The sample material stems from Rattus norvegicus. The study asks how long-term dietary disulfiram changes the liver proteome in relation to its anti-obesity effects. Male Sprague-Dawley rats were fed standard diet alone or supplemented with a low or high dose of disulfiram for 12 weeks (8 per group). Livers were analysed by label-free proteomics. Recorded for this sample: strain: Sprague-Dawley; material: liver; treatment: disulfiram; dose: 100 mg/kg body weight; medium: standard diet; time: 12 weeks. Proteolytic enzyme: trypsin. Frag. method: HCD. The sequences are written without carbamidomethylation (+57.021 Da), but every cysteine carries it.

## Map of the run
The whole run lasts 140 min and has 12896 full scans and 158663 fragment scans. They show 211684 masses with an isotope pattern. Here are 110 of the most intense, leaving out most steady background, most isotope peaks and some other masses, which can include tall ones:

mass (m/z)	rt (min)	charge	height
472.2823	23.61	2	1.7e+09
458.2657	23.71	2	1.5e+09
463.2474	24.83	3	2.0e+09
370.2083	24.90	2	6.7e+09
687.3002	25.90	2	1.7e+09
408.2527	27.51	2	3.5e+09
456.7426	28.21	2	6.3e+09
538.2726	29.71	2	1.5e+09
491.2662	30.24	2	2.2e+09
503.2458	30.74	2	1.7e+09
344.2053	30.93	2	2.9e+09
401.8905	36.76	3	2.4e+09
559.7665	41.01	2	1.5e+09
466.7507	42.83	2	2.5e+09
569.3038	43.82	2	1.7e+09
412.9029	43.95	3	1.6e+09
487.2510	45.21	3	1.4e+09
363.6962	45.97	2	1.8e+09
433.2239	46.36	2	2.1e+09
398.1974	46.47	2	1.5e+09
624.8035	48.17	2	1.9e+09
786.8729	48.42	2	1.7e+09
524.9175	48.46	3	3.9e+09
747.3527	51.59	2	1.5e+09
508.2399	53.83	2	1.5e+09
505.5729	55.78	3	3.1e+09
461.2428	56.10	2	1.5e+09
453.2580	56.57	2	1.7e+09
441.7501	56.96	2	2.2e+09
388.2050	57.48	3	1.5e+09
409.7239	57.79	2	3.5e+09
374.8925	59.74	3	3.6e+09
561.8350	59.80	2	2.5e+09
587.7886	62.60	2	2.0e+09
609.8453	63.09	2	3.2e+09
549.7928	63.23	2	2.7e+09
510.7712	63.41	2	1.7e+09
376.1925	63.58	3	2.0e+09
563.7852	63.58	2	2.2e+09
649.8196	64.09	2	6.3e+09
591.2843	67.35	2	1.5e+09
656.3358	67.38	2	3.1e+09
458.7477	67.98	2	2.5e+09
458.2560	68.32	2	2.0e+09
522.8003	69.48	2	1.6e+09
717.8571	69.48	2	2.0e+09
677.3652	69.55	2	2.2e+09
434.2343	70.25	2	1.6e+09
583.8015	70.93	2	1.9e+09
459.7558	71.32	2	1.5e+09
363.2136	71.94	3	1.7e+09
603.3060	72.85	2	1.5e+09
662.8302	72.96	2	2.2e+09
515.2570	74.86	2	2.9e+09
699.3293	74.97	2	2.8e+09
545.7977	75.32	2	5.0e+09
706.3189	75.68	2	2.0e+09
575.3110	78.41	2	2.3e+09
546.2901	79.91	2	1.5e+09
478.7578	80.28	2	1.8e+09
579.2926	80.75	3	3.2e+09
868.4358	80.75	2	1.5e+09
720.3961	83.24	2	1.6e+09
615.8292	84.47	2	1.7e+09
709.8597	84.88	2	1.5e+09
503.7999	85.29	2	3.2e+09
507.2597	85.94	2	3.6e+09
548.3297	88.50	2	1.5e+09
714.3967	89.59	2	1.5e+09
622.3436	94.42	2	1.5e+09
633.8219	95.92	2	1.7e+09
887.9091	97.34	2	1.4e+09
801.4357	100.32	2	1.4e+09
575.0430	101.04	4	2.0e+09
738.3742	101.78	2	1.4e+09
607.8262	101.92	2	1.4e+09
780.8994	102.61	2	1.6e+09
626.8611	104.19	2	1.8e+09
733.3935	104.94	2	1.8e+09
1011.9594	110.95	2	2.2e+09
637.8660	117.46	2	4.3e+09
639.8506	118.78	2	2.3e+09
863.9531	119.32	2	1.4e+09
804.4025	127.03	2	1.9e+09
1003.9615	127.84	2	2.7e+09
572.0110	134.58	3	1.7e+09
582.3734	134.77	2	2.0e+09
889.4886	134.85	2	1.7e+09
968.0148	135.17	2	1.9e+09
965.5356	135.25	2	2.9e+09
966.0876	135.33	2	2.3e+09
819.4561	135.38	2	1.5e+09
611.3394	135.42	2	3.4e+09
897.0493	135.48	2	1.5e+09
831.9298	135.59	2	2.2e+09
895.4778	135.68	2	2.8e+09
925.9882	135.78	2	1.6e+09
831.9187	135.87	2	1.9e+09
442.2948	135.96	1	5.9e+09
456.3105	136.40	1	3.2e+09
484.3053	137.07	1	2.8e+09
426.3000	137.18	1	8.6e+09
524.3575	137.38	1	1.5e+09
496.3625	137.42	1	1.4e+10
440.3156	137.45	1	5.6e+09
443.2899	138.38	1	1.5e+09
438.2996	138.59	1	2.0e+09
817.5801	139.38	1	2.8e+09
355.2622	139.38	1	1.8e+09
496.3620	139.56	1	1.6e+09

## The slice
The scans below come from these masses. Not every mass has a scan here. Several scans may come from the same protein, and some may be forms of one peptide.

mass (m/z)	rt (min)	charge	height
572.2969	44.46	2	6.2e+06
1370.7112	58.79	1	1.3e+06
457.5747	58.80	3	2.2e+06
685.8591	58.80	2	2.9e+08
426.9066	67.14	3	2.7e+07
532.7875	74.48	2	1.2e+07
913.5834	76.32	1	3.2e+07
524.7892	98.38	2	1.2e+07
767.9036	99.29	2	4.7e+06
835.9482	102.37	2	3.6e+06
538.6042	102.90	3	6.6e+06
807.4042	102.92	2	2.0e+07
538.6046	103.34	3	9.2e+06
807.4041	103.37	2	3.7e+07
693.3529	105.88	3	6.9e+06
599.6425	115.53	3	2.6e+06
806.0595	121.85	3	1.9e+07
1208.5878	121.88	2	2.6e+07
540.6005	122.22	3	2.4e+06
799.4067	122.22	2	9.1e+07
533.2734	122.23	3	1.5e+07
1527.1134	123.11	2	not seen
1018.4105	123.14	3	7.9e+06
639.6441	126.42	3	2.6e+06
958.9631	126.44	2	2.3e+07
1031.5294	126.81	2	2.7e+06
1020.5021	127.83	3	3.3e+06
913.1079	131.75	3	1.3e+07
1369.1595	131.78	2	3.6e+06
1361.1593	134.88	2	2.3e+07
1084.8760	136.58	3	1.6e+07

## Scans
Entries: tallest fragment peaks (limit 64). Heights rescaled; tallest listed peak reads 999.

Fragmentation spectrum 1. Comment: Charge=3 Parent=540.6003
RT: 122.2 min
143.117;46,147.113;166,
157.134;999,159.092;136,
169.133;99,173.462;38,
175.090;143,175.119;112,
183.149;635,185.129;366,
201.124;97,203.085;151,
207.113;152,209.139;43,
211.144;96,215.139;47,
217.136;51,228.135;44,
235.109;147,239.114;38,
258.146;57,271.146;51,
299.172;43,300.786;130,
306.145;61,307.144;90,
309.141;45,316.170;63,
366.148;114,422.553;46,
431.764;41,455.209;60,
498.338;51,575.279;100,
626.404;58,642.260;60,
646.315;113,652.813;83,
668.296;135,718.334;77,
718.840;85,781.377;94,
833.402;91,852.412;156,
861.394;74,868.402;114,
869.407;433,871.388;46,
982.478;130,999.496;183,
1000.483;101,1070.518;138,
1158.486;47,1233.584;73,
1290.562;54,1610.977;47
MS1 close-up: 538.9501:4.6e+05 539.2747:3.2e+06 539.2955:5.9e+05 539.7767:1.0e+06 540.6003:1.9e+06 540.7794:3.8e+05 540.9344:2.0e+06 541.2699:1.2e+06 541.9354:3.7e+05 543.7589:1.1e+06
Candidate: ALMAYAFALAGNQEK plus a sodium ion in place of a proton (+21.982 Da), site not determined
How sure: 90%
Runners-up: nothing close
Source protein: Alpha-1-inhibitor 3 (A1i3, P14046)
Labelled peaks:
147.113	y1
668.296	y6
781.377	y7
852.412	y8
999.496	y9
1070.518	y10
1233.584	y11
652.813	y12²⁺
718.334	y13²⁺
185.129	b2
316.170	b3
157.134	a2
306.145	internal AYA
366.148	internal MAY
718.840	y13²⁺ isotope

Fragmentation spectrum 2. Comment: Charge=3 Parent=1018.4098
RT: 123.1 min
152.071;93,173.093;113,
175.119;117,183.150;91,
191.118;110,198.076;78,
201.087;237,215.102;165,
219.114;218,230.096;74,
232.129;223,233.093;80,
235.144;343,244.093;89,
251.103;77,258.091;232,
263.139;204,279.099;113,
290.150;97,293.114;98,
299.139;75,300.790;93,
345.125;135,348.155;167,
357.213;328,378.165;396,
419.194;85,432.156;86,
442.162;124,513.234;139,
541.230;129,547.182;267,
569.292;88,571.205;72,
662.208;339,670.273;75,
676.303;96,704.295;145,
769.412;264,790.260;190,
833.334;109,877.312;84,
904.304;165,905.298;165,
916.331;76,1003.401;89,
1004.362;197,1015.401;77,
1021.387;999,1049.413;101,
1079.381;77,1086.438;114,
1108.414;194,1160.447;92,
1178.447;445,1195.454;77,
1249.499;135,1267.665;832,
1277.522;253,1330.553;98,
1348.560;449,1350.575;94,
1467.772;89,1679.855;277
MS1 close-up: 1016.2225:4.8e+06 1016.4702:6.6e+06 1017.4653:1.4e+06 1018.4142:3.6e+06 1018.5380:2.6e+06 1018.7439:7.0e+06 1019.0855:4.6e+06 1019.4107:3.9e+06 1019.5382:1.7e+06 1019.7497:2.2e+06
Candidate: VYDYYETDEVAFAEYSSPCSSDDQNV
How sure: 99%
Runners-up: nothing close
Source protein: Alpha-1-inhibitor 3 (A1i3, P14046)
Labelled peaks:
232.129	y2
1021.387	y9
1108.414	y10
1195.454	y11
263.139	b2
378.165	b3
541.230	b4
704.295	b5
833.334	b6
1049.413	b8
1178.447	b9
1277.522	b10
1348.560	b11
215.102	y2-NH3
1004.362	y9-NH3
1160.447	b9-H2O
1330.553	b11-H2O
235.144	a2
513.234	a4
676.303	a5
173.093	internal AE-CO
191.118	internal AF-CO
201.087	internal AE
219.114	internal AF
230.096	internal PC-CO
233.093	internal YS-H2O
244.093	internal DQ
251.103	internal YS
258.091	internal PC
279.099	internal YD
290.150	internal AFA
293.114	internal YE
345.125	internal SPC
348.155	internal FAE
419.194	internal AFAE
432.156	internal SSPC
442.162	internal YDY
547.182	internal PCSSD
571.205	internal DYYE
662.208	internal PCSSDD

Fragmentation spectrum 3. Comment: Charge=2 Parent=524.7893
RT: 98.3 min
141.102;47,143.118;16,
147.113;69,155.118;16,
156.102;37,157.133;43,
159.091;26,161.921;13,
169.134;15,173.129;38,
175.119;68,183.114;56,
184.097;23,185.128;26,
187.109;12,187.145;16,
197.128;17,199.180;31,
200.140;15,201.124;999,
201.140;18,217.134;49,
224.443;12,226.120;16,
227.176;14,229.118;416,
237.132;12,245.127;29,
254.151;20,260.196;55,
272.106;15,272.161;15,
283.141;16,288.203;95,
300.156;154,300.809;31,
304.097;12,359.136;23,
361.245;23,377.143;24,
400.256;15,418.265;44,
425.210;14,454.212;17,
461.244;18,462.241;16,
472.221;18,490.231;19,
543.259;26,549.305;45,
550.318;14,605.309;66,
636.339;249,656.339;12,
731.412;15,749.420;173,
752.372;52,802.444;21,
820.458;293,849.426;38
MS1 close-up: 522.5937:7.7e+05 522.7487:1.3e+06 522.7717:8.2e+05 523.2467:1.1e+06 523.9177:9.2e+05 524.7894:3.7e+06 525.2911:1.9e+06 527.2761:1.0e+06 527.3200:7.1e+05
Candidate: DLALSMGTIK
How sure: 99%
Runners-up: nothing close
Source protein: Alpha-1-inhibitor 3 (A1i3, P14046) (or a close relative)
Labelled peaks:
147.113	y1
260.196	y2
361.245	y3
418.265	y4
549.305	y5
636.339	y6
749.420	y7
820.458	y8
229.118	b2
300.156	b3
400.256	y4-H2O
731.412	y7-H2O
802.444	y8-H2O
201.124	a2
272.161	a3
157.133	internal LA-CO
185.128	internal LA

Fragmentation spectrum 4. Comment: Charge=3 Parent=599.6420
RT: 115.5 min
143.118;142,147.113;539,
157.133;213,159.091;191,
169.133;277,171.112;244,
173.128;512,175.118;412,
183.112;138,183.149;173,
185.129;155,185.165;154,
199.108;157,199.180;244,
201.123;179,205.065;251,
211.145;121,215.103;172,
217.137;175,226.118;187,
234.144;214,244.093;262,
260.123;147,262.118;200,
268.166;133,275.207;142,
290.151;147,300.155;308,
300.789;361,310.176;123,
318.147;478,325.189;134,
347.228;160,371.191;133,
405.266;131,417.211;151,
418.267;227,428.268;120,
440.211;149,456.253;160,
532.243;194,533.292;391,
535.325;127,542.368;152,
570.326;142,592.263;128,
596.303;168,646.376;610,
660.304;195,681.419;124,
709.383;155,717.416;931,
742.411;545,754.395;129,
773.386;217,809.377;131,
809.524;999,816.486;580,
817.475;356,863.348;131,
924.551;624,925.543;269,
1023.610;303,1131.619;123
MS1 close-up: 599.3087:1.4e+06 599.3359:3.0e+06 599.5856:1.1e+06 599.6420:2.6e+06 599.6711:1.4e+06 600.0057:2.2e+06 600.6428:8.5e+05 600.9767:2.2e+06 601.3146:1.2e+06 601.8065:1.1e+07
Candidate: GGFSSTQDTVVALDALSK via the M+1 peak
How sure: 99%
Runners-up: nothing close
Source protein: Alpha-1-inhibitor 3 (A1i3, P14046) (or a close relative)
Labelled peaks:
147.113	y1
234.144	y2
347.228	y3
418.267	y4
533.292	y5
646.376	y6
717.416	y7
816.486	y8
1131.619	y11
262.118	b3
201.123	y4-NH3²⁺
863.348	b9-H2O
300.155	internal ALD
371.191	internal ALDA

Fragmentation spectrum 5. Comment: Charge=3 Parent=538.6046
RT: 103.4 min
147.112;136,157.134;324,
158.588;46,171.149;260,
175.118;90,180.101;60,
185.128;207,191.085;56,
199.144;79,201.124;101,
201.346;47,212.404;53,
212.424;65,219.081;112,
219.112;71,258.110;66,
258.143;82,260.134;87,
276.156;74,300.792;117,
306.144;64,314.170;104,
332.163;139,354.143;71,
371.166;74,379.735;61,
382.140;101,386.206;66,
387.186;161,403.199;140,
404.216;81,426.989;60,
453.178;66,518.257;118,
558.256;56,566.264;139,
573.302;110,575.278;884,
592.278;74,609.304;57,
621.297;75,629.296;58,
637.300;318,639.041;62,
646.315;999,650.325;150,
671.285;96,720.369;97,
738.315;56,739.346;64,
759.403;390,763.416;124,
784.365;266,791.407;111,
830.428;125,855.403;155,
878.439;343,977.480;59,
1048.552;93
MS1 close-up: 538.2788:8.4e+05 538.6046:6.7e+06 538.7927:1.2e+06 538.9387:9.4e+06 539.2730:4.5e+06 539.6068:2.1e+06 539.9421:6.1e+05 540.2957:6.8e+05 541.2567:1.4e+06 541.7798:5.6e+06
Candidate: ALM(+15.99)AYAFALAGNQEK
How sure: 99%
Runners-up: nothing close
Source protein: Alpha-1-inhibitor 3 (A1i3, P14046)
Labelled peaks:
147.112	y1
276.156	y2
404.216	y3
518.257	y4
575.278	y5
646.315	y6
759.403	y7
830.428	y8
1048.552	y10
185.128	b2
332.163	b3
403.199	b4
566.264	b5
637.300	b6
784.365	b7
855.403	b8
258.143	y2-H2O
386.206	y3-H2O
387.186	y3-NH3
558.256	y5-NH3
629.296	y6-NH3
573.302	b6-CH4SO
720.369	b7-CH4SO
791.407	b8-CH4SO
157.134	a2
609.304	a6
191.085	internal M(+15.99)A-CO
219.081	internal M(+15.99)A
219.112	internal AF
258.110	internal QE
306.144	internal AYA
371.166	internal AGNQ
382.140	internal M(+15.99)AY
453.178	internal M(+15.99)AYA

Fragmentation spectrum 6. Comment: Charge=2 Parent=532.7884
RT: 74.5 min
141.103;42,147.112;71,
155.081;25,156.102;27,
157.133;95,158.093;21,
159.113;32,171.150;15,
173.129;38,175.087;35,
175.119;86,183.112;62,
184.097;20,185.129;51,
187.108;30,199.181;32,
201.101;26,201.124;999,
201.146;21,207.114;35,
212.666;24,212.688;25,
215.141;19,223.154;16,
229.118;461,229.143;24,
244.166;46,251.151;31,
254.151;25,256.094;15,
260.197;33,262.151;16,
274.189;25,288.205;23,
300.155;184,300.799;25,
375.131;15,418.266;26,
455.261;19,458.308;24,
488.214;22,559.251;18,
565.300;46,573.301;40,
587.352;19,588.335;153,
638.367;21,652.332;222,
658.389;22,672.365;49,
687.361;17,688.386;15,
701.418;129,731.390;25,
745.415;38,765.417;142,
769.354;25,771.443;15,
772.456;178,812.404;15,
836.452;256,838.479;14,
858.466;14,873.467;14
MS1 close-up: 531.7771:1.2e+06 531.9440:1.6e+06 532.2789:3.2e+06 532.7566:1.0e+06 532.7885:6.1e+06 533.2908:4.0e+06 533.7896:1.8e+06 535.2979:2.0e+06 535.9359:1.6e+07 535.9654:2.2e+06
Against scan 3, this peptide measures about 16.00 Da heavier. Recurring here: scan 3's b2, b3, y1, y2 and y4. Moved by the same mass: scan 3's y5 to 565.300, y6 to 652.332, y7 to 765.417, y8 to 836.452.
Candidate: DLALSM(+15.99)GTIK
How sure: 99%
Runners-up: nothing close
Source protein: Alpha-1-inhibitor 3 (A1i3, P14046) (or a close relative)
Labelled peaks:
147.112	y1
260.197	y2
418.266	y4
565.300	y5
652.332	y6
765.417	y7
836.452	y8
229.118	b2
300.155	b3
588.335	y6-CH4SO
701.418	y7-CH4SO
772.456	y8-CH4SO
201.124	a2
157.133	internal LA-CO
185.129	internal LA
215.141	internal TI

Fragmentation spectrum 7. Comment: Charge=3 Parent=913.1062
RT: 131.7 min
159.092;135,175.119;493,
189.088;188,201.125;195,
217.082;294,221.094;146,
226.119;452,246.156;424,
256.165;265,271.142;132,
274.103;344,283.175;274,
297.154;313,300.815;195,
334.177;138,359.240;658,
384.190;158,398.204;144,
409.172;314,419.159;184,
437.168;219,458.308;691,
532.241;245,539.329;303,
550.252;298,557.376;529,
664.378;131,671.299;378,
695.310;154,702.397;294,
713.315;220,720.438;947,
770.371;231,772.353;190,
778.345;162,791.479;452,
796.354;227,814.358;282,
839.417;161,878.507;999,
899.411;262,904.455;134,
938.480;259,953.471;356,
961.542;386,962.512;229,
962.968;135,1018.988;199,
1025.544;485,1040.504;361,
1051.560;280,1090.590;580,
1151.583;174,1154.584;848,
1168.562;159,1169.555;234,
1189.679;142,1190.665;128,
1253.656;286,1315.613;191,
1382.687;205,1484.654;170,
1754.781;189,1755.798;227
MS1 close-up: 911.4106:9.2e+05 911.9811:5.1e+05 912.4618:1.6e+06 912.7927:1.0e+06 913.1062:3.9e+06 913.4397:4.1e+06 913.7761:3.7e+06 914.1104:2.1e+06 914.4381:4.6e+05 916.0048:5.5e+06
Candidate: SEGYLYTPQASSAEVEM(+15.99)SAYVVLAR
How sure: 99%
Runners-up: nothing close
Source protein: Alpha-1-inhibitor 3 (A1i3, P14046) (or a close relative)
Labelled peaks:
175.119	y1
246.156	y2
359.240	y3
458.308	y4
557.376	y5
720.438	y6
791.479	y7
878.507	y8
1025.544	y9
1154.584	y10
1253.656	y11
1382.687	y12
217.082	b2
274.103	b3
437.168	b4
550.252	b5
713.315	b6
814.358	b7
1484.654	b14
961.542	y9-CH4SO
1090.590	y10-CH4SO
953.471	y18-H2O²⁺
419.159	b4-H2O
532.241	b5-H2O
695.310	b6-H2O
796.354	b7-H2O
189.088	a2
409.172	a4
221.094	internal GY
226.119	internal PQ
297.154	internal PQA
334.177	internal GYL
384.190	internal PQAS
398.204	internal TPQA

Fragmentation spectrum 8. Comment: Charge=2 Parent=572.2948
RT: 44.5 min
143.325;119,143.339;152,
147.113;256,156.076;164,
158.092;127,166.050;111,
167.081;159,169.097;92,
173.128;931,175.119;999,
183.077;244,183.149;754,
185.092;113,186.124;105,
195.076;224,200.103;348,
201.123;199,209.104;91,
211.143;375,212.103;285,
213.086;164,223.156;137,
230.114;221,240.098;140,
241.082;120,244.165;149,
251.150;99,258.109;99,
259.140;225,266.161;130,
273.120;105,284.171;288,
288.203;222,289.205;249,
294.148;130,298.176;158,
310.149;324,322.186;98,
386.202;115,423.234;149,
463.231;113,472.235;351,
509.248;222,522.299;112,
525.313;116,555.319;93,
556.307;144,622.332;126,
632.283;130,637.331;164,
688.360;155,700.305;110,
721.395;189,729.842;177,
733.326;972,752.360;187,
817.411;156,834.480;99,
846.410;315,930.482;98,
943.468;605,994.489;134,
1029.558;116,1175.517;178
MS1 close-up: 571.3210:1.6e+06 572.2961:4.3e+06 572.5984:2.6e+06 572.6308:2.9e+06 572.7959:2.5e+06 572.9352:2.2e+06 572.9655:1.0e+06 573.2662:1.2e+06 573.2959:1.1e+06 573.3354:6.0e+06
Candidate: TVPLTCNNPK
How sure: 99%
Runners-up: nothing close
Source protein: Alpha-1-inhibitor 3 (A1i3, P14046) (or a close relative)
Labelled peaks:
147.113	y1
244.165	y2
632.283	y5
733.326	y6
846.410	y7
943.468	y8
472.235	y8²⁺
201.123	b2
298.176	b3
463.231	y8-H2O²⁺
173.128	a2
700.305	internal PLTCNN

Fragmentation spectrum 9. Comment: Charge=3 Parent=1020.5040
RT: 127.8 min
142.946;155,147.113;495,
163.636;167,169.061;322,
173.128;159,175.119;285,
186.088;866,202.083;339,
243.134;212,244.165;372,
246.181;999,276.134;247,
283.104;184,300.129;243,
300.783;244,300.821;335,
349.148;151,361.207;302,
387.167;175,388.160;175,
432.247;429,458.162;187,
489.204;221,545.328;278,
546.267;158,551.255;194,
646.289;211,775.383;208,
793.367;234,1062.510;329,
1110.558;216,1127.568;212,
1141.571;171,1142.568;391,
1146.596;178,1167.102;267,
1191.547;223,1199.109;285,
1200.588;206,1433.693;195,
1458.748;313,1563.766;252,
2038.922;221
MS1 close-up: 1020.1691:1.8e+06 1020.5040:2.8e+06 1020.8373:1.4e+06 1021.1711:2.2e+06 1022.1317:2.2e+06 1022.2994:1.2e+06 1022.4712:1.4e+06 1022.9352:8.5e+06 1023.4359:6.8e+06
Candidate: GQNSFQISLEISYM(+15.99)GSRPASNMVIADVK via the M+1 peak
How sure: 55%
Runners-up: GQNSFQISLEISYMGSRPASNM(+15.99)VIADVK via the M+1 peak (35%); anything else (10%)
Same sequence; the site is what is uncertain.
Source protein: Alpha-1-inhibitor 3 (A1i3, P14046)
Labelled peaks, assuming the first:
147.113	y1
246.181	y2
361.207	y3
432.247	y4
545.328	y5
1142.568	y21²⁺
1199.109	y22²⁺
186.088	b2
300.129	b3
1127.568	y11-NH3
169.061	b2-NH3
283.104	b3-NH3
1200.588	b11-NH3
202.083	internal NS
243.134	internal LE
276.134	internal FQ
349.148	internal NSF

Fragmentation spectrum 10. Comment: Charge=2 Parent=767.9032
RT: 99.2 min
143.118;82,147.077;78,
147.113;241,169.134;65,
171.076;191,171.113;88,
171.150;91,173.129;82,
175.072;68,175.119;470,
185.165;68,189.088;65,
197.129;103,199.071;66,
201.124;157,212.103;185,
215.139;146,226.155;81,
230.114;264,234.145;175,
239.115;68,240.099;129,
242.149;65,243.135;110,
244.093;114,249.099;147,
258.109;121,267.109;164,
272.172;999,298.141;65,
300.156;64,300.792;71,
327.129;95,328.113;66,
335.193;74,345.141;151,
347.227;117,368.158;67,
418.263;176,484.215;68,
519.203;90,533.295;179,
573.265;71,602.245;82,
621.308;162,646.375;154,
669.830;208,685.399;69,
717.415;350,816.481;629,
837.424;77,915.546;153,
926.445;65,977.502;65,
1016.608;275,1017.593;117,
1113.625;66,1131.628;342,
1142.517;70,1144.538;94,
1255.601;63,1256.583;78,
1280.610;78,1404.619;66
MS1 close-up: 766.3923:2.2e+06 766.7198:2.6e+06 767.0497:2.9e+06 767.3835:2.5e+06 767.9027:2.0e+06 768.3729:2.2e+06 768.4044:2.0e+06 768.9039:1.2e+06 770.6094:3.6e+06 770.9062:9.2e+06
Candidate: SSTQDTVVALDALSK
How sure: 99%
Runners-up: nothing close
Source protein: Alpha-1-inhibitor 3 (A1i3, P14046) (or a close relative)
Labelled peaks:
147.113	y1
234.145	y2
347.227	y3
418.263	y4
533.295	y5
646.375	y6
717.415	y7
816.481	y8
915.546	y9
1016.608	y10
1131.628	y11
175.072	b2
519.203	b5
1113.625	y11-H2O
258.109	b3-H2O
602.245	b6-H2O
147.077	a2
300.156	internal ALD
327.129	internal TQD-H2O
345.141	internal TQD

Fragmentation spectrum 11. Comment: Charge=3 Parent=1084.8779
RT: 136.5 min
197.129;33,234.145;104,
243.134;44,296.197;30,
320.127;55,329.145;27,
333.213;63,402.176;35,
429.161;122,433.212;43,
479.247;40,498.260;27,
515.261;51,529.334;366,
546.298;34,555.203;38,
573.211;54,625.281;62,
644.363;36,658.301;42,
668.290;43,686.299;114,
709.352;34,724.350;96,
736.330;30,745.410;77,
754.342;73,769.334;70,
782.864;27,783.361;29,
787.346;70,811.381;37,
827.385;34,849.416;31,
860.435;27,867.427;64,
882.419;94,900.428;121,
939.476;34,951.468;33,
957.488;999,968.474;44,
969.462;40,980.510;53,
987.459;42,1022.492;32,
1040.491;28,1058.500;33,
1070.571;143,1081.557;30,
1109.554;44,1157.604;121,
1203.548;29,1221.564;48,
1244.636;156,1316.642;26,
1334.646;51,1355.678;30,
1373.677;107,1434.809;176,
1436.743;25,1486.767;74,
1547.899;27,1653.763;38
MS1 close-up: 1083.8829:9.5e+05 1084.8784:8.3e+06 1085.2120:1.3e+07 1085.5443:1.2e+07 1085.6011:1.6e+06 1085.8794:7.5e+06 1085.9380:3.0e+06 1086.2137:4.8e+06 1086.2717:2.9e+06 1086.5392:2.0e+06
Candidate: GGVDDEITLSAYITM(+15.99)ALLESSLPDTDPVVSK
How sure: 99%
Runners-up: nothing close
Source protein: Alpha-1-inhibitor 3 (A1i3, P14046) (or a close relative)
Labelled peaks:
234.145	y2
333.213	y3
529.334	y5
644.363	y6
745.410	y7
860.435	y8
957.488	y9
479.247	y9²⁺
1070.571	y10
1157.604	y11
1244.636	y12
1373.677	y13
1486.767	y14
329.145	b4
573.211	b6
686.299	b7
787.346	b8
900.428	b9
987.459	b10
1058.500	b11
1221.564	b12
1334.646	b13
1653.763	b16
939.476	y9-H2O
1355.678	y13-H2O
951.468	y18-NH3²⁺
555.203	b6-H2O
668.290	b7-H2O
769.334	b8-H2O
882.419	b9-H2O
1040.491	b11-H2O
1203.548	b12-H2O
1316.642	b13-H2O
658.301	a7
197.129	internal PV
243.134	internal EI
296.197	internal PVV
320.127	internal TM(+15.99)A
429.161	internal PDTD
433.212	internal ITM(+15.99)A
625.281	internal PDTDPV

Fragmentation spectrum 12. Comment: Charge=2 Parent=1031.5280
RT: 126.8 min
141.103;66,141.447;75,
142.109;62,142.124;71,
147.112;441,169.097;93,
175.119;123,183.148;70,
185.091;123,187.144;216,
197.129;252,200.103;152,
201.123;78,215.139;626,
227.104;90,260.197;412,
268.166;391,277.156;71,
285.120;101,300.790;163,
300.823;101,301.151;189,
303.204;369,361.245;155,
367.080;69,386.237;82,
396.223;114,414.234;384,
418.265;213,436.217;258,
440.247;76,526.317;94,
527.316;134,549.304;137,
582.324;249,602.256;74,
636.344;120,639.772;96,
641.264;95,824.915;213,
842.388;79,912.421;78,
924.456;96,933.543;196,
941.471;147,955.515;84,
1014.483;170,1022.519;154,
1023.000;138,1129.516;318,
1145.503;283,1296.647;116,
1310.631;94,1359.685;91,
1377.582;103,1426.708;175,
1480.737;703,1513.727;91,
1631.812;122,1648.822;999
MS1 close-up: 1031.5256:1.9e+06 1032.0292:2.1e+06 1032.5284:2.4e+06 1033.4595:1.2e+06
Compared with scan 3, the neutral mass is about 1013.48 Da heavier. Recurring here: scan 3's y1, y2, y3, y4, y5 and y6.
Candidate: LTAQPAPSPEDLALSMGTIK, carrying a sodium ion in place of a proton (+21.982 Da) at an undetermined site
How sure: 90%
Runners-up: nothing close
Source protein: Alpha-1-inhibitor 3 (A1i3, P14046) (or a close relative)
Labelled peaks:
147.112	y1
260.197	y2
361.245	y3
418.265	y4
549.304	y5
636.344	y6
933.543	y9
1296.647	y12
1480.737	y14
1648.822	y16
824.915	y16²⁺
924.456	y18²⁺
215.139	b2
414.234	b4
582.324	b6
1014.483	b10
1129.516	b11
1426.708	b14
1513.727	b15
1631.812	y16-NH3
197.129	b2-H2O
268.166	b3-H2O
396.223	b4-H2O
187.144	a2
386.237	a4
1022.519	parent-H2O²⁺
1023.000	parent-NH3²⁺
141.103	internal PA-CO
169.097	internal PA
185.091	internal PS
200.103	internal AQ
201.123	internal LS
301.151	internal TAQ

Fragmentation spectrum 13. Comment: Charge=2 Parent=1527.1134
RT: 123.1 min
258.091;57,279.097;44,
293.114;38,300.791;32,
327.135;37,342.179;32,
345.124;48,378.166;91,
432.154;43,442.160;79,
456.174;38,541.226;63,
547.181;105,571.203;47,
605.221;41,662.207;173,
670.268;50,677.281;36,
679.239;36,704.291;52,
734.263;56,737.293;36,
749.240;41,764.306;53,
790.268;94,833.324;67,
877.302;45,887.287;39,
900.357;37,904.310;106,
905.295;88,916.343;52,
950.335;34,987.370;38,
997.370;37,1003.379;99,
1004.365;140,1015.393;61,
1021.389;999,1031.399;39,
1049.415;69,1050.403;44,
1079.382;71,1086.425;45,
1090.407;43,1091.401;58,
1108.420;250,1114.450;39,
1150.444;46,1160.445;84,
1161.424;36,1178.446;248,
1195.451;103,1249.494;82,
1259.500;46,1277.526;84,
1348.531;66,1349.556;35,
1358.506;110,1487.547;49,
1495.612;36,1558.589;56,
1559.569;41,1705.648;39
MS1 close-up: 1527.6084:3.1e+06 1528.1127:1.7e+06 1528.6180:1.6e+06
Same neutral mass as scan 2, in a different charge state and at about the same time. The peaks in common include that scan's b5, b6, b8, b9, b10, y9, y10 and y11.
Candidate: VYDYYETDEVAFAEYSSPCSSDDQNV
How sure: 99%
Runners-up: nothing close
Source protein: Alpha-1-inhibitor 3 (A1i3, P14046)
Labelled peaks:
677.281	y6
764.306	y7
1021.389	y9
1108.420	y10
1195.451	y11
1358.506	y12
1487.547	y13
1558.589	y14
1705.648	y15
378.166	b3
541.226	b4
704.291	b5
833.324	b6
1049.415	b8
1178.446	b9
1277.526	b10
1495.612	b12
342.179	y3-H2O
1003.379	y9-H2O
1004.365	y9-NH3
1090.407	y10-H2O
1091.401	y10-NH3
1031.399	b8-H2O
1160.445	b9-H2O
1259.500	b10-H2O
258.091	internal PC
279.097	internal YD
293.114	internal YE
327.135	internal YY
345.124	internal SPC
432.154	internal SSPC
442.160	internal YDY
456.174	internal YYE
547.181	internal PCSSD
571.203	internal DYYE
605.221	internal YDYY
662.207	internal PCSSDD

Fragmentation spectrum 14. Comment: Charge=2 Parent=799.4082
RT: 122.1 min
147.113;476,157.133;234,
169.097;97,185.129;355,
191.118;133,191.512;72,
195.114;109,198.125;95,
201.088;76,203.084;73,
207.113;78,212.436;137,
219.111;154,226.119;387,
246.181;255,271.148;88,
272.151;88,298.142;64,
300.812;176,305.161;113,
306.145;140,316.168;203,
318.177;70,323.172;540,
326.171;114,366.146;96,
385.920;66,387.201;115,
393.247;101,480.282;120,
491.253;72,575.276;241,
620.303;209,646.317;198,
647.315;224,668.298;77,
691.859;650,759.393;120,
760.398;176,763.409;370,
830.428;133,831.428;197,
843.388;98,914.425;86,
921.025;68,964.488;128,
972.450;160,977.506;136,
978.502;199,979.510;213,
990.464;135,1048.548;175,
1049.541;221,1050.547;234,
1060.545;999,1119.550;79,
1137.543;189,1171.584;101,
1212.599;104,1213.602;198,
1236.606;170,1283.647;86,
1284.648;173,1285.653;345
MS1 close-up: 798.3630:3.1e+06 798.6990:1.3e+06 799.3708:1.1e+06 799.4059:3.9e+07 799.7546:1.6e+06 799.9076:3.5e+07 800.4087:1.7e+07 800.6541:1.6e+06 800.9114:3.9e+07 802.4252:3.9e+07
Relative to scan 5, this peptide measures about 15.99 Da lighter. Shared peaks include that scan's b2, y1, y5, y6, y7, y8 and y10. Moved by the same mass: that scan's b3 to 316.168, b4 to 387.201.
Candidate: ALMAYAFALAGNQEK
How sure: 99%
Runners-up: nothing close
Source protein: Alpha-1-inhibitor 3 (A1i3, P14046)
Labelled peaks:
147.113	y1
575.276	y5
646.317	y6
759.393	y7
830.428	y8
977.506	y9
1048.548	y10
185.129	b2
316.168	b3
387.201	b4
157.133	a2
306.145	internal AYA
366.146	internal MAY

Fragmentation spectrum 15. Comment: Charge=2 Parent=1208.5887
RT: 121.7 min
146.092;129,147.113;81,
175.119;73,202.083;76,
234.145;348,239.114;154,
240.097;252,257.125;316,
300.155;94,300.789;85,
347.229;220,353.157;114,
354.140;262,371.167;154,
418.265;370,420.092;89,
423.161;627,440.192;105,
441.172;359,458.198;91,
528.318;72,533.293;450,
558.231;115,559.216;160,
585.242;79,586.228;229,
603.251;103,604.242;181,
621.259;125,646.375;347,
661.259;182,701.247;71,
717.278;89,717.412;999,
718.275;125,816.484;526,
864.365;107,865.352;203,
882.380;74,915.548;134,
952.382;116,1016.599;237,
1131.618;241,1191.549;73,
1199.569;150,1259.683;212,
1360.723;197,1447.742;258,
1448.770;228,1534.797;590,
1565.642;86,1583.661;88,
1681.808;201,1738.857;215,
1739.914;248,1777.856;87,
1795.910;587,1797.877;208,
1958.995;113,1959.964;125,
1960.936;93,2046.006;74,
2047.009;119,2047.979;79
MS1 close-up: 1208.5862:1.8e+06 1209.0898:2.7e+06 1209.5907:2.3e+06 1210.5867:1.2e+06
Relative to scan 10, this peptide measures about 881.37 Da heavier. Shared peaks include that scan's y4, y5, y6, y7, y8, y9, y10 and y11.
Candidate: QQNSYGGFSSTQDTVVALDALSK
How sure: 99%
Runners-up: nothing close
Source protein: Alpha-1-inhibitor 3 (A1i3, P14046)
Labelled peaks:
147.113	y1
234.145	y2
347.229	y3
418.265	y4
533.293	y5
646.375	y6
717.412	y7
816.484	y8
915.548	y9
1016.599	y10
1131.618	y11
1259.683	y12
1360.723	y13
1534.797	y15
1795.910	y18
2046.006	y20
257.125	b2
371.167	b3
458.198	b4
621.259	b5
882.380	b8
239.114	b2-H2O
240.097	b2-NH3
353.157	b3-H2O
354.140	b3-NH3
440.192	b4-H2O
441.172	b4-NH3
603.251	b5-H2O
604.242	b5-NH3
661.259	b6-NH3
718.275	b7-NH3
864.365	b8-H2O
865.352	b8-NH3
952.382	b9-NH3
1583.661	b15-NH3
1199.569	parent-H2O²⁺
202.083	internal NS
300.155	internal ALD
2047.009	y20 isotope

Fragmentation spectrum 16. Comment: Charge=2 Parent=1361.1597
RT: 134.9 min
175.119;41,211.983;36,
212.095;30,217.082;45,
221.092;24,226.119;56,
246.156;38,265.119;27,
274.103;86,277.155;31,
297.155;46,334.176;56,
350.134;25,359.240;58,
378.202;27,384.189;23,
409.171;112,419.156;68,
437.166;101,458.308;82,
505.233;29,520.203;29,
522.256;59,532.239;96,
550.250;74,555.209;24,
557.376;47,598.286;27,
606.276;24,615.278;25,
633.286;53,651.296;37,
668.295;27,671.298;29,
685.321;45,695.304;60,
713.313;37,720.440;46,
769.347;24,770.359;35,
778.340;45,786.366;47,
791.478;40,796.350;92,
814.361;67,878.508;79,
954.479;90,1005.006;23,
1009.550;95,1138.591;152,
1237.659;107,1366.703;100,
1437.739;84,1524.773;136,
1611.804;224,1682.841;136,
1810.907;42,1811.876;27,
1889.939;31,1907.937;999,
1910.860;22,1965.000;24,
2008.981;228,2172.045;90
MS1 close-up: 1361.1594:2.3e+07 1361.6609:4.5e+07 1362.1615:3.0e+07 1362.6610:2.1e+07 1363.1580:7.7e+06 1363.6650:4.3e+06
Against scan 7, the neutral mass is about 15.99 Da lighter. Recurring here: that scan's y1, y2, y3, y4, y5, y6, y7 and y8. Moved by the same mass: scan 7's y9 to 1009.550, y10 to 1138.591, y11 to 1237.659, y12 to 1366.703.
Candidate: SEGYLYTPQASSAEVEMSAYVVLAR
How sure: 99%
Runners-up: nothing close
Source protein: Alpha-1-inhibitor 3 (A1i3, P14046) (or a close relative)
Labelled peaks:
175.119	y1
246.156	y2
359.240	y3
458.308	y4
557.376	y5
720.440	y6
791.478	y7
878.508	y8
1009.550	y9
1138.591	y10
1237.659	y11
1366.703	y12
1437.739	y13
1524.773	y14
1611.804	y15
1682.841	y16
1810.907	y17
1907.937	y18
954.479	y18²⁺
1005.006	y19²⁺
2172.045	y20
217.082	b2
274.103	b3
437.166	b4
550.250	b5
713.313	b6
814.361	b7
1889.939	y18-H2O
419.156	b4-H2O
532.239	b5-H2O
695.304	b6-H2O
796.350	b7-H2O
409.171	a4
522.256	a5
685.321	a6
786.366	a7
221.092	internal GY
226.119	internal PQ
265.119	internal YT
277.155	internal YL
297.155	internal PQA
334.176	internal GYL
350.134	internal EGY
378.202	internal LYT
384.189	internal PQAS

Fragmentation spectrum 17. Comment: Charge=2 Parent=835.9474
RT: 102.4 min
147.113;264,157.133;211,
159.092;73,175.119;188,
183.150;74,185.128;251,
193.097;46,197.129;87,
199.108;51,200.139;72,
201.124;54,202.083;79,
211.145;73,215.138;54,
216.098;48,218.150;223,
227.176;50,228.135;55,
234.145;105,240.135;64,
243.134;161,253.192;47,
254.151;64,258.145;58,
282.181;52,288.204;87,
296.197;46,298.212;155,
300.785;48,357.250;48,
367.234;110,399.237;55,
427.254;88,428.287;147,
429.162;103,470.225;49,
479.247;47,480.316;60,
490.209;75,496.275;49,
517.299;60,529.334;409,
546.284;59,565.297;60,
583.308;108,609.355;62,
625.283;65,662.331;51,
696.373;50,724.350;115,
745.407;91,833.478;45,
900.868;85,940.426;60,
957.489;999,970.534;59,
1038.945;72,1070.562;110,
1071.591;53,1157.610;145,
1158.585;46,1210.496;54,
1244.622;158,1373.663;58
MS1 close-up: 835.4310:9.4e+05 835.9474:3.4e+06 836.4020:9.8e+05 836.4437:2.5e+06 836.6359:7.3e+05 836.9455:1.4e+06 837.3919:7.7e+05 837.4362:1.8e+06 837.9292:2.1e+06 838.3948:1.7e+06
Compared with scan 11, this peptide measures about 1581.73 Da lighter. Recurring here: that scan's y5, y7, y9, y9²⁺, y10, y11, y12 and y13.
Candidate: ALLESSLPDTDPVVSK
How sure: 99%
Runners-up: nothing close
Source protein: Alpha-1-inhibitor 3 (A1i3, P14046) (or a close relative)
Labelled peaks:
147.113	y1
234.145	y2
529.334	y5
745.407	y7
957.489	y9
479.247	y9²⁺
1070.562	y10
1157.610	y11
1244.622	y12
1373.663	y13
185.128	b2
298.212	b3
427.254	b4
496.275	b5-H2O
583.308	b6-H2O
157.133	a2
183.150	internal LP-CO
197.129	internal PV
201.124	internal SL
211.145	internal LP
215.138	internal LE-CO
227.176	internal LL
243.134	internal LE
296.197	internal PVV
429.162	internal PDTD
625.283	internal PDTDPV

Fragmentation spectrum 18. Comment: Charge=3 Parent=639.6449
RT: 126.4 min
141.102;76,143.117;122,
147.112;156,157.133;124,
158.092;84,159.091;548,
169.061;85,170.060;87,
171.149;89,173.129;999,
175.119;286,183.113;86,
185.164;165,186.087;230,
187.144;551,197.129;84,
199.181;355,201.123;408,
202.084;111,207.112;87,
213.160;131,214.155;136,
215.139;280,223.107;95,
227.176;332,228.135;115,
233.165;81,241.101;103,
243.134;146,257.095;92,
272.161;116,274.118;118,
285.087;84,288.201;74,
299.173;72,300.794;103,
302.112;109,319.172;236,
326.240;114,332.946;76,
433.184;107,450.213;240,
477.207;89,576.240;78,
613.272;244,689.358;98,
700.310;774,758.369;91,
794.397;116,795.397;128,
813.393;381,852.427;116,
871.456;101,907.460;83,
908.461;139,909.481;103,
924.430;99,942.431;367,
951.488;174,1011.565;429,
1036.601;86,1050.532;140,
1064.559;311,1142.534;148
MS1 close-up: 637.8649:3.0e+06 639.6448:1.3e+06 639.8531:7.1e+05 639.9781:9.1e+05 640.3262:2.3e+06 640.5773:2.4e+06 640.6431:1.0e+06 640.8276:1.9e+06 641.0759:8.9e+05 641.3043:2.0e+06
Candidate: GQNSFQISLEISYMGSR
How sure: 99%
Runners-up: nothing close
Source protein: Alpha-1-inhibitor 3 (A1i3, P14046)
Labelled peaks:
175.119	y1
319.172	y3
450.213	y4
613.272	y5
700.310	y6
813.393	y7
942.431	y8
186.087	b2
433.184	y4-NH3
924.430	y8-H2O
169.061	b2-NH3
158.092	a2
477.207	internal QNSF

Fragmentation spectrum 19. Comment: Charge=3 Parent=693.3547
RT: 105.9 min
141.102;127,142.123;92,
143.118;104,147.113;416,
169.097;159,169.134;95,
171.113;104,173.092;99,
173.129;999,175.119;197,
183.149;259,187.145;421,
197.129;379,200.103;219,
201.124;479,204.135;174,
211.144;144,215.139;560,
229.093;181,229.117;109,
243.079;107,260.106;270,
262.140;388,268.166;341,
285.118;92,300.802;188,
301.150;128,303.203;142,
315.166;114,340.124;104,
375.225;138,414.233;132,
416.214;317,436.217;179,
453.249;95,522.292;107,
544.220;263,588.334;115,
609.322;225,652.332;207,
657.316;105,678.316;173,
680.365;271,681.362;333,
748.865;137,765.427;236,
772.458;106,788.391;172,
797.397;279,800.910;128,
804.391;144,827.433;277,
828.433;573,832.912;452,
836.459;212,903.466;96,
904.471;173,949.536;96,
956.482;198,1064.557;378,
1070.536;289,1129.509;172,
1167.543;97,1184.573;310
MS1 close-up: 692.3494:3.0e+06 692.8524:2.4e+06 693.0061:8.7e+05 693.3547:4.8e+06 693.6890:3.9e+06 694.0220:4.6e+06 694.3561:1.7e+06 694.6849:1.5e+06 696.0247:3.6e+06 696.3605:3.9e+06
Candidate: LTAQPAPSPEDLALSM(+15.99)GTIK with a sodium ion in place of a proton (+21.982 Da); the site is not settled
How sure: 40%
Runners-up: anything else (60%)
Source protein: Alpha-1-inhibitor 3 (A1i3, P14046) (or a close relative), if the peptide is right
Labelled peaks:
147.113	y1
652.332	y6
765.427	y7
836.459	y8
949.536	y9
1064.557	y10
748.865	y14²⁺
832.912	y16²⁺
215.139	b2
414.233	b4
1129.509	b11
201.124	y4-NH3²⁺
588.334	y6-CH4SO
772.458	y8-CH4SO
800.910	y16-CH4SO²⁺
197.129	b2-H2O
268.166	b3-H2O
187.145	a2
301.150	internal TAQ

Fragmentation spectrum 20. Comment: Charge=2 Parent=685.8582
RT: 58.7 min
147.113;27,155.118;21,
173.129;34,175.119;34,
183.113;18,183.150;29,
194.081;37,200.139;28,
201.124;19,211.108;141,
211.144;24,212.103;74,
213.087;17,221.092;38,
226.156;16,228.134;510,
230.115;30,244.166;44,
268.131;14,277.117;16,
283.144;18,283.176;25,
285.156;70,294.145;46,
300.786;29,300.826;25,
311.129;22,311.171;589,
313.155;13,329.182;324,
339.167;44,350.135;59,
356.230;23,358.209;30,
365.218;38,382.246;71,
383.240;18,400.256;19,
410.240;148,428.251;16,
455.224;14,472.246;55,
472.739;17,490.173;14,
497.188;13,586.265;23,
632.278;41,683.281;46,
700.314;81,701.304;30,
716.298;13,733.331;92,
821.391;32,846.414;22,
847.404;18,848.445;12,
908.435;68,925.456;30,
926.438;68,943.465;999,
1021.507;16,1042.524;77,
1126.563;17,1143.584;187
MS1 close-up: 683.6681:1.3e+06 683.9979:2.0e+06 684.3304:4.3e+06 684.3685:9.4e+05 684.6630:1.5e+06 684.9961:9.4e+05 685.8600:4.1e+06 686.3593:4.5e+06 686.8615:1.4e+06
Relative to scan 8, the neutral mass is about 227.13 Da heavier. Shared peaks include that scan's y1, y2, y5, y6, y7 and y8. Shifted by that mass: scan 8's b2 to 428.251 (b4 here).
Candidate: VQTVPLTCNNPK
How sure: 99%
Runners-up: nothing close
Source protein: Alpha-1-inhibitor 3 (A1i3, P14046) (or a close relative)
Labelled peaks:
147.113	y1
244.166	y2
358.209	y3
632.278	y5
733.331	y6
846.414	y7
943.465	y8
1143.584	y10
228.134	b2
329.182	b3
428.251	b4
226.156	y2-H2O
455.224	y4-NH3
716.298	y6-NH3
925.456	y8-H2O
926.438	y8-NH3
1126.563	y10-NH3
211.108	b2-NH3
311.171	b3-H2O
410.240	b4-H2O
200.139	a2
400.256	a4
173.129	internal TV-CO
183.113	internal TV-H2O
183.150	internal PL-CO
201.124	internal TV
211.144	internal PL
212.103	internal NP
230.115	internal QT
490.173	internal TCNN
586.265	internal PLTCN
700.314	internal PLTCNN

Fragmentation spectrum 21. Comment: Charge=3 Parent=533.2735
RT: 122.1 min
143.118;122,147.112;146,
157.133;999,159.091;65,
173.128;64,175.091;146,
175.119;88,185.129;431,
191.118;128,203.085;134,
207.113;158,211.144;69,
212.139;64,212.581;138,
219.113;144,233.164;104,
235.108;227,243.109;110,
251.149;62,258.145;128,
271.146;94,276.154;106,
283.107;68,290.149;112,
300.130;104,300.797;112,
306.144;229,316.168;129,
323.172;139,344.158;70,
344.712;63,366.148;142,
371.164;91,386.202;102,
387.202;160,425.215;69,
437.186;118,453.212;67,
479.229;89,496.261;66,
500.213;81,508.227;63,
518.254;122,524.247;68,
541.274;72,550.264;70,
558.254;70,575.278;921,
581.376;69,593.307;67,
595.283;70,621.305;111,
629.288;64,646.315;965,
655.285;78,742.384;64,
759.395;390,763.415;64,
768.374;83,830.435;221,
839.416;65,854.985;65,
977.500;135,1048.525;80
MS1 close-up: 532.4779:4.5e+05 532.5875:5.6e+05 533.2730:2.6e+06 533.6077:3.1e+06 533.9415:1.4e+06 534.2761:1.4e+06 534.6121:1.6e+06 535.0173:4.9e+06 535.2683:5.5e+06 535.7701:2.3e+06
Same neutral mass as scan 14, at another charge and at about the same time. The peaks in common include that scan's b4, y1, y5, y6, y7, y8, y9 and y10.
Candidate: ALMAYAFALAGNQEK
How sure: 99%
Runners-up: nothing close
Source protein: Alpha-1-inhibitor 3 (A1i3, P14046)
Labelled peaks:
147.112	y1
276.154	y2
518.254	y4
575.278	y5
646.315	y6
759.395	y7
830.435	y8
977.500	y9
1048.525	y10
185.129	b2
316.168	b3
387.202	b4
550.264	b5
621.305	b6
768.374	b7
839.416	b8
258.145	y2-H2O
386.202	y3-H2O
558.254	y5-NH3
629.288	y6-NH3
157.133	a2
593.307	a6
175.091	internal MA-CO
191.118	internal AF-CO
203.085	internal MA
207.113	internal AY-CO
219.113	internal AF
235.108	internal AY
243.109	internal NQ
290.149	internal AFA
300.130	internal GNQ
306.144	internal AYA
366.148	internal MAY
371.164	internal AGNQ
437.186	internal MAYA
453.212	internal AYAF
479.229	internal LMAY

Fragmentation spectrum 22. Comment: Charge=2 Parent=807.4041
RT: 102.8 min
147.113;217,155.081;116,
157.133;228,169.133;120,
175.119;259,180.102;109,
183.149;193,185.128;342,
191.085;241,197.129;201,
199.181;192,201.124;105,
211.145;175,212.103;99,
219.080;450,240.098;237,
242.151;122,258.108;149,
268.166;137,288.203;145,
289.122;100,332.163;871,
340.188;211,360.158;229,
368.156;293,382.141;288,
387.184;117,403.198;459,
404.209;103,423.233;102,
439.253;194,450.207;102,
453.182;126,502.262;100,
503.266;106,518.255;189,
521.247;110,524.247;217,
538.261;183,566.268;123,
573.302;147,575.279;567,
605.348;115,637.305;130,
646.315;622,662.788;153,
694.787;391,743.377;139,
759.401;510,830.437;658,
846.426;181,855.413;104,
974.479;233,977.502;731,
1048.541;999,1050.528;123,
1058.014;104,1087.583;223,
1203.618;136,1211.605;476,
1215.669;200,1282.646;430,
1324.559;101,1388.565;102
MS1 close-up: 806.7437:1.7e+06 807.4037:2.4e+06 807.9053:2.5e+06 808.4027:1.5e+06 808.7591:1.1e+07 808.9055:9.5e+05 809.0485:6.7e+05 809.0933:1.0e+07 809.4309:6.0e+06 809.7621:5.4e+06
Same neutral mass as scan 5, in a different charge state. Recurring here: that scan's y1, y3, y4, y5, y6, y7, y8 and y10.
Candidate: ALM(+15.99)AYAFALAGNQEK
How sure: 99%
Runners-up: nothing close
Source protein: Alpha-1-inhibitor 3 (A1i3, P14046)
Labelled peaks:
147.113	y1
404.209	y3
518.255	y4
575.279	y5
646.315	y6
759.401	y7
830.437	y8
977.502	y9
1048.541	y10
1211.605	y11
1282.646	y12
185.128	b2
332.163	b3
403.198	b4
566.268	b5
637.305	b6
855.413	b8
387.184	y3-NH3
268.166	b3-CH4SO
502.262	b5-CH4SO
573.302	b6-CH4SO
157.133	a2
191.085	internal M(+15.99)A-CO
219.080	internal M(+15.99)A
240.098	internal QE-H2O
242.151	internal LAG
258.108	internal QE
382.141	internal M(+15.99)AY
453.182	internal M(+15.99)AYA

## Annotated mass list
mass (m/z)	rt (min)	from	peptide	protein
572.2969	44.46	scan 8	TVPLTCNNPK	A1i3 (or a close relative)
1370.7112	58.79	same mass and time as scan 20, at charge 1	VQTVPLTCNNPK	A1i3 (or a close relative)
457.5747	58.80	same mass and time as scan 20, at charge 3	VQTVPLTCNNPK	A1i3 (or a close relative)
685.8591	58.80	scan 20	VQTVPLTCNNPK	A1i3 (or a close relative)
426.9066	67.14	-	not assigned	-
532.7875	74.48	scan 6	DLALSM(+15.99)GTIK	A1i3 (or a close relative)
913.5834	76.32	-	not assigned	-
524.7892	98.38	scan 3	DLALSMGTIK	A1i3 (or a close relative)
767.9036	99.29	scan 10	SSTQDTVVALDALSK	A1i3 (or a close relative)
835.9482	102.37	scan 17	ALLESSLPDTDPVVSK	A1i3 (or a close relative)
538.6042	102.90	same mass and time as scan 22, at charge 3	ALM(+15.99)AYAFALAGNQEK	A1i3
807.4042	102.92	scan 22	ALM(+15.99)AYAFALAGNQEK	A1i3
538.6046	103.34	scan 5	ALM(+15.99)AYAFALAGNQEK	A1i3
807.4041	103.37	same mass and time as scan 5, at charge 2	ALM(+15.99)AYAFALAGNQEK	A1i3
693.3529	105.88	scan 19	LTAQPAPSPEDLALSM(+15.99)GTIK with a sodium ion in place of a proton (+21.982 Da); the site is not settled (only a guess)	A1i3 (or a close relative), if the peptide is right
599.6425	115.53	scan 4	GGFSSTQDTVVALDALSK via the M+1 peak	A1i3 (or a close relative)
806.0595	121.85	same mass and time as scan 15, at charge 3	QQNSYGGFSSTQDTVVALDALSK	A1i3
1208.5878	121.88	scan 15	QQNSYGGFSSTQDTVVALDALSK	A1i3
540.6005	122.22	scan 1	ALMAYAFALAGNQEK with a sodium ion in place of a proton (+21.982 Da); the site is not settled	A1i3
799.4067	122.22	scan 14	ALMAYAFALAGNQEK	A1i3
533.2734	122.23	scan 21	ALMAYAFALAGNQEK	A1i3
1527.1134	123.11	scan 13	VYDYYETDEVAFAEYSSPCSSDDQNV	A1i3
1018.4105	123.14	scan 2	VYDYYETDEVAFAEYSSPCSSDDQNV	A1i3
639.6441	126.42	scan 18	GQNSFQISLEISYMGSR	A1i3
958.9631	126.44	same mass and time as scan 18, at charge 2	GQNSFQISLEISYMGSR	A1i3
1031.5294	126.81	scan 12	LTAQPAPSPEDLALSMGTIK with a sodium ion in place of a proton (+21.982 Da) (unlocalised)	A1i3 (or a close relative)
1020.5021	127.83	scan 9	GQNSFQISLEISYM(+15.99)GSRPASNMVIADVK via the M+1 peak (site uncertain)	A1i3
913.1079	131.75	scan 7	SEGYLYTPQASSAEVEM(+15.99)SAYVVLAR	A1i3 (or a close relative)
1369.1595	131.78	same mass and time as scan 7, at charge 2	SEGYLYTPQASSAEVEM(+15.99)SAYVVLAR	A1i3 (or a close relative)
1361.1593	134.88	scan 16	SEGYLYTPQASSAEVEMSAYVVLAR	A1i3 (or a close relative)
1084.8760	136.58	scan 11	GGVDDEITLSAYITM(+15.99)ALLESSLPDTDPVVSK	A1i3 (or a close relative)

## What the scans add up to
- Scans 1, 2, 3, 4, 5, 6, 7, 8, 9, 10, 11, 12, 13, 14, 15, 16, 17, 18, 20, 21 and 22: 14 peptides of Alpha-1-inhibitor 3 (A1i3, P14046). These scans cover residues 1096-1126, 1151-1165, 1195-1239, 1244-1266, 1348-1387 and 1452-1477 of its 1477 residues. 9 of the peptides could also come from a close relative. Scan 19 may belong here too.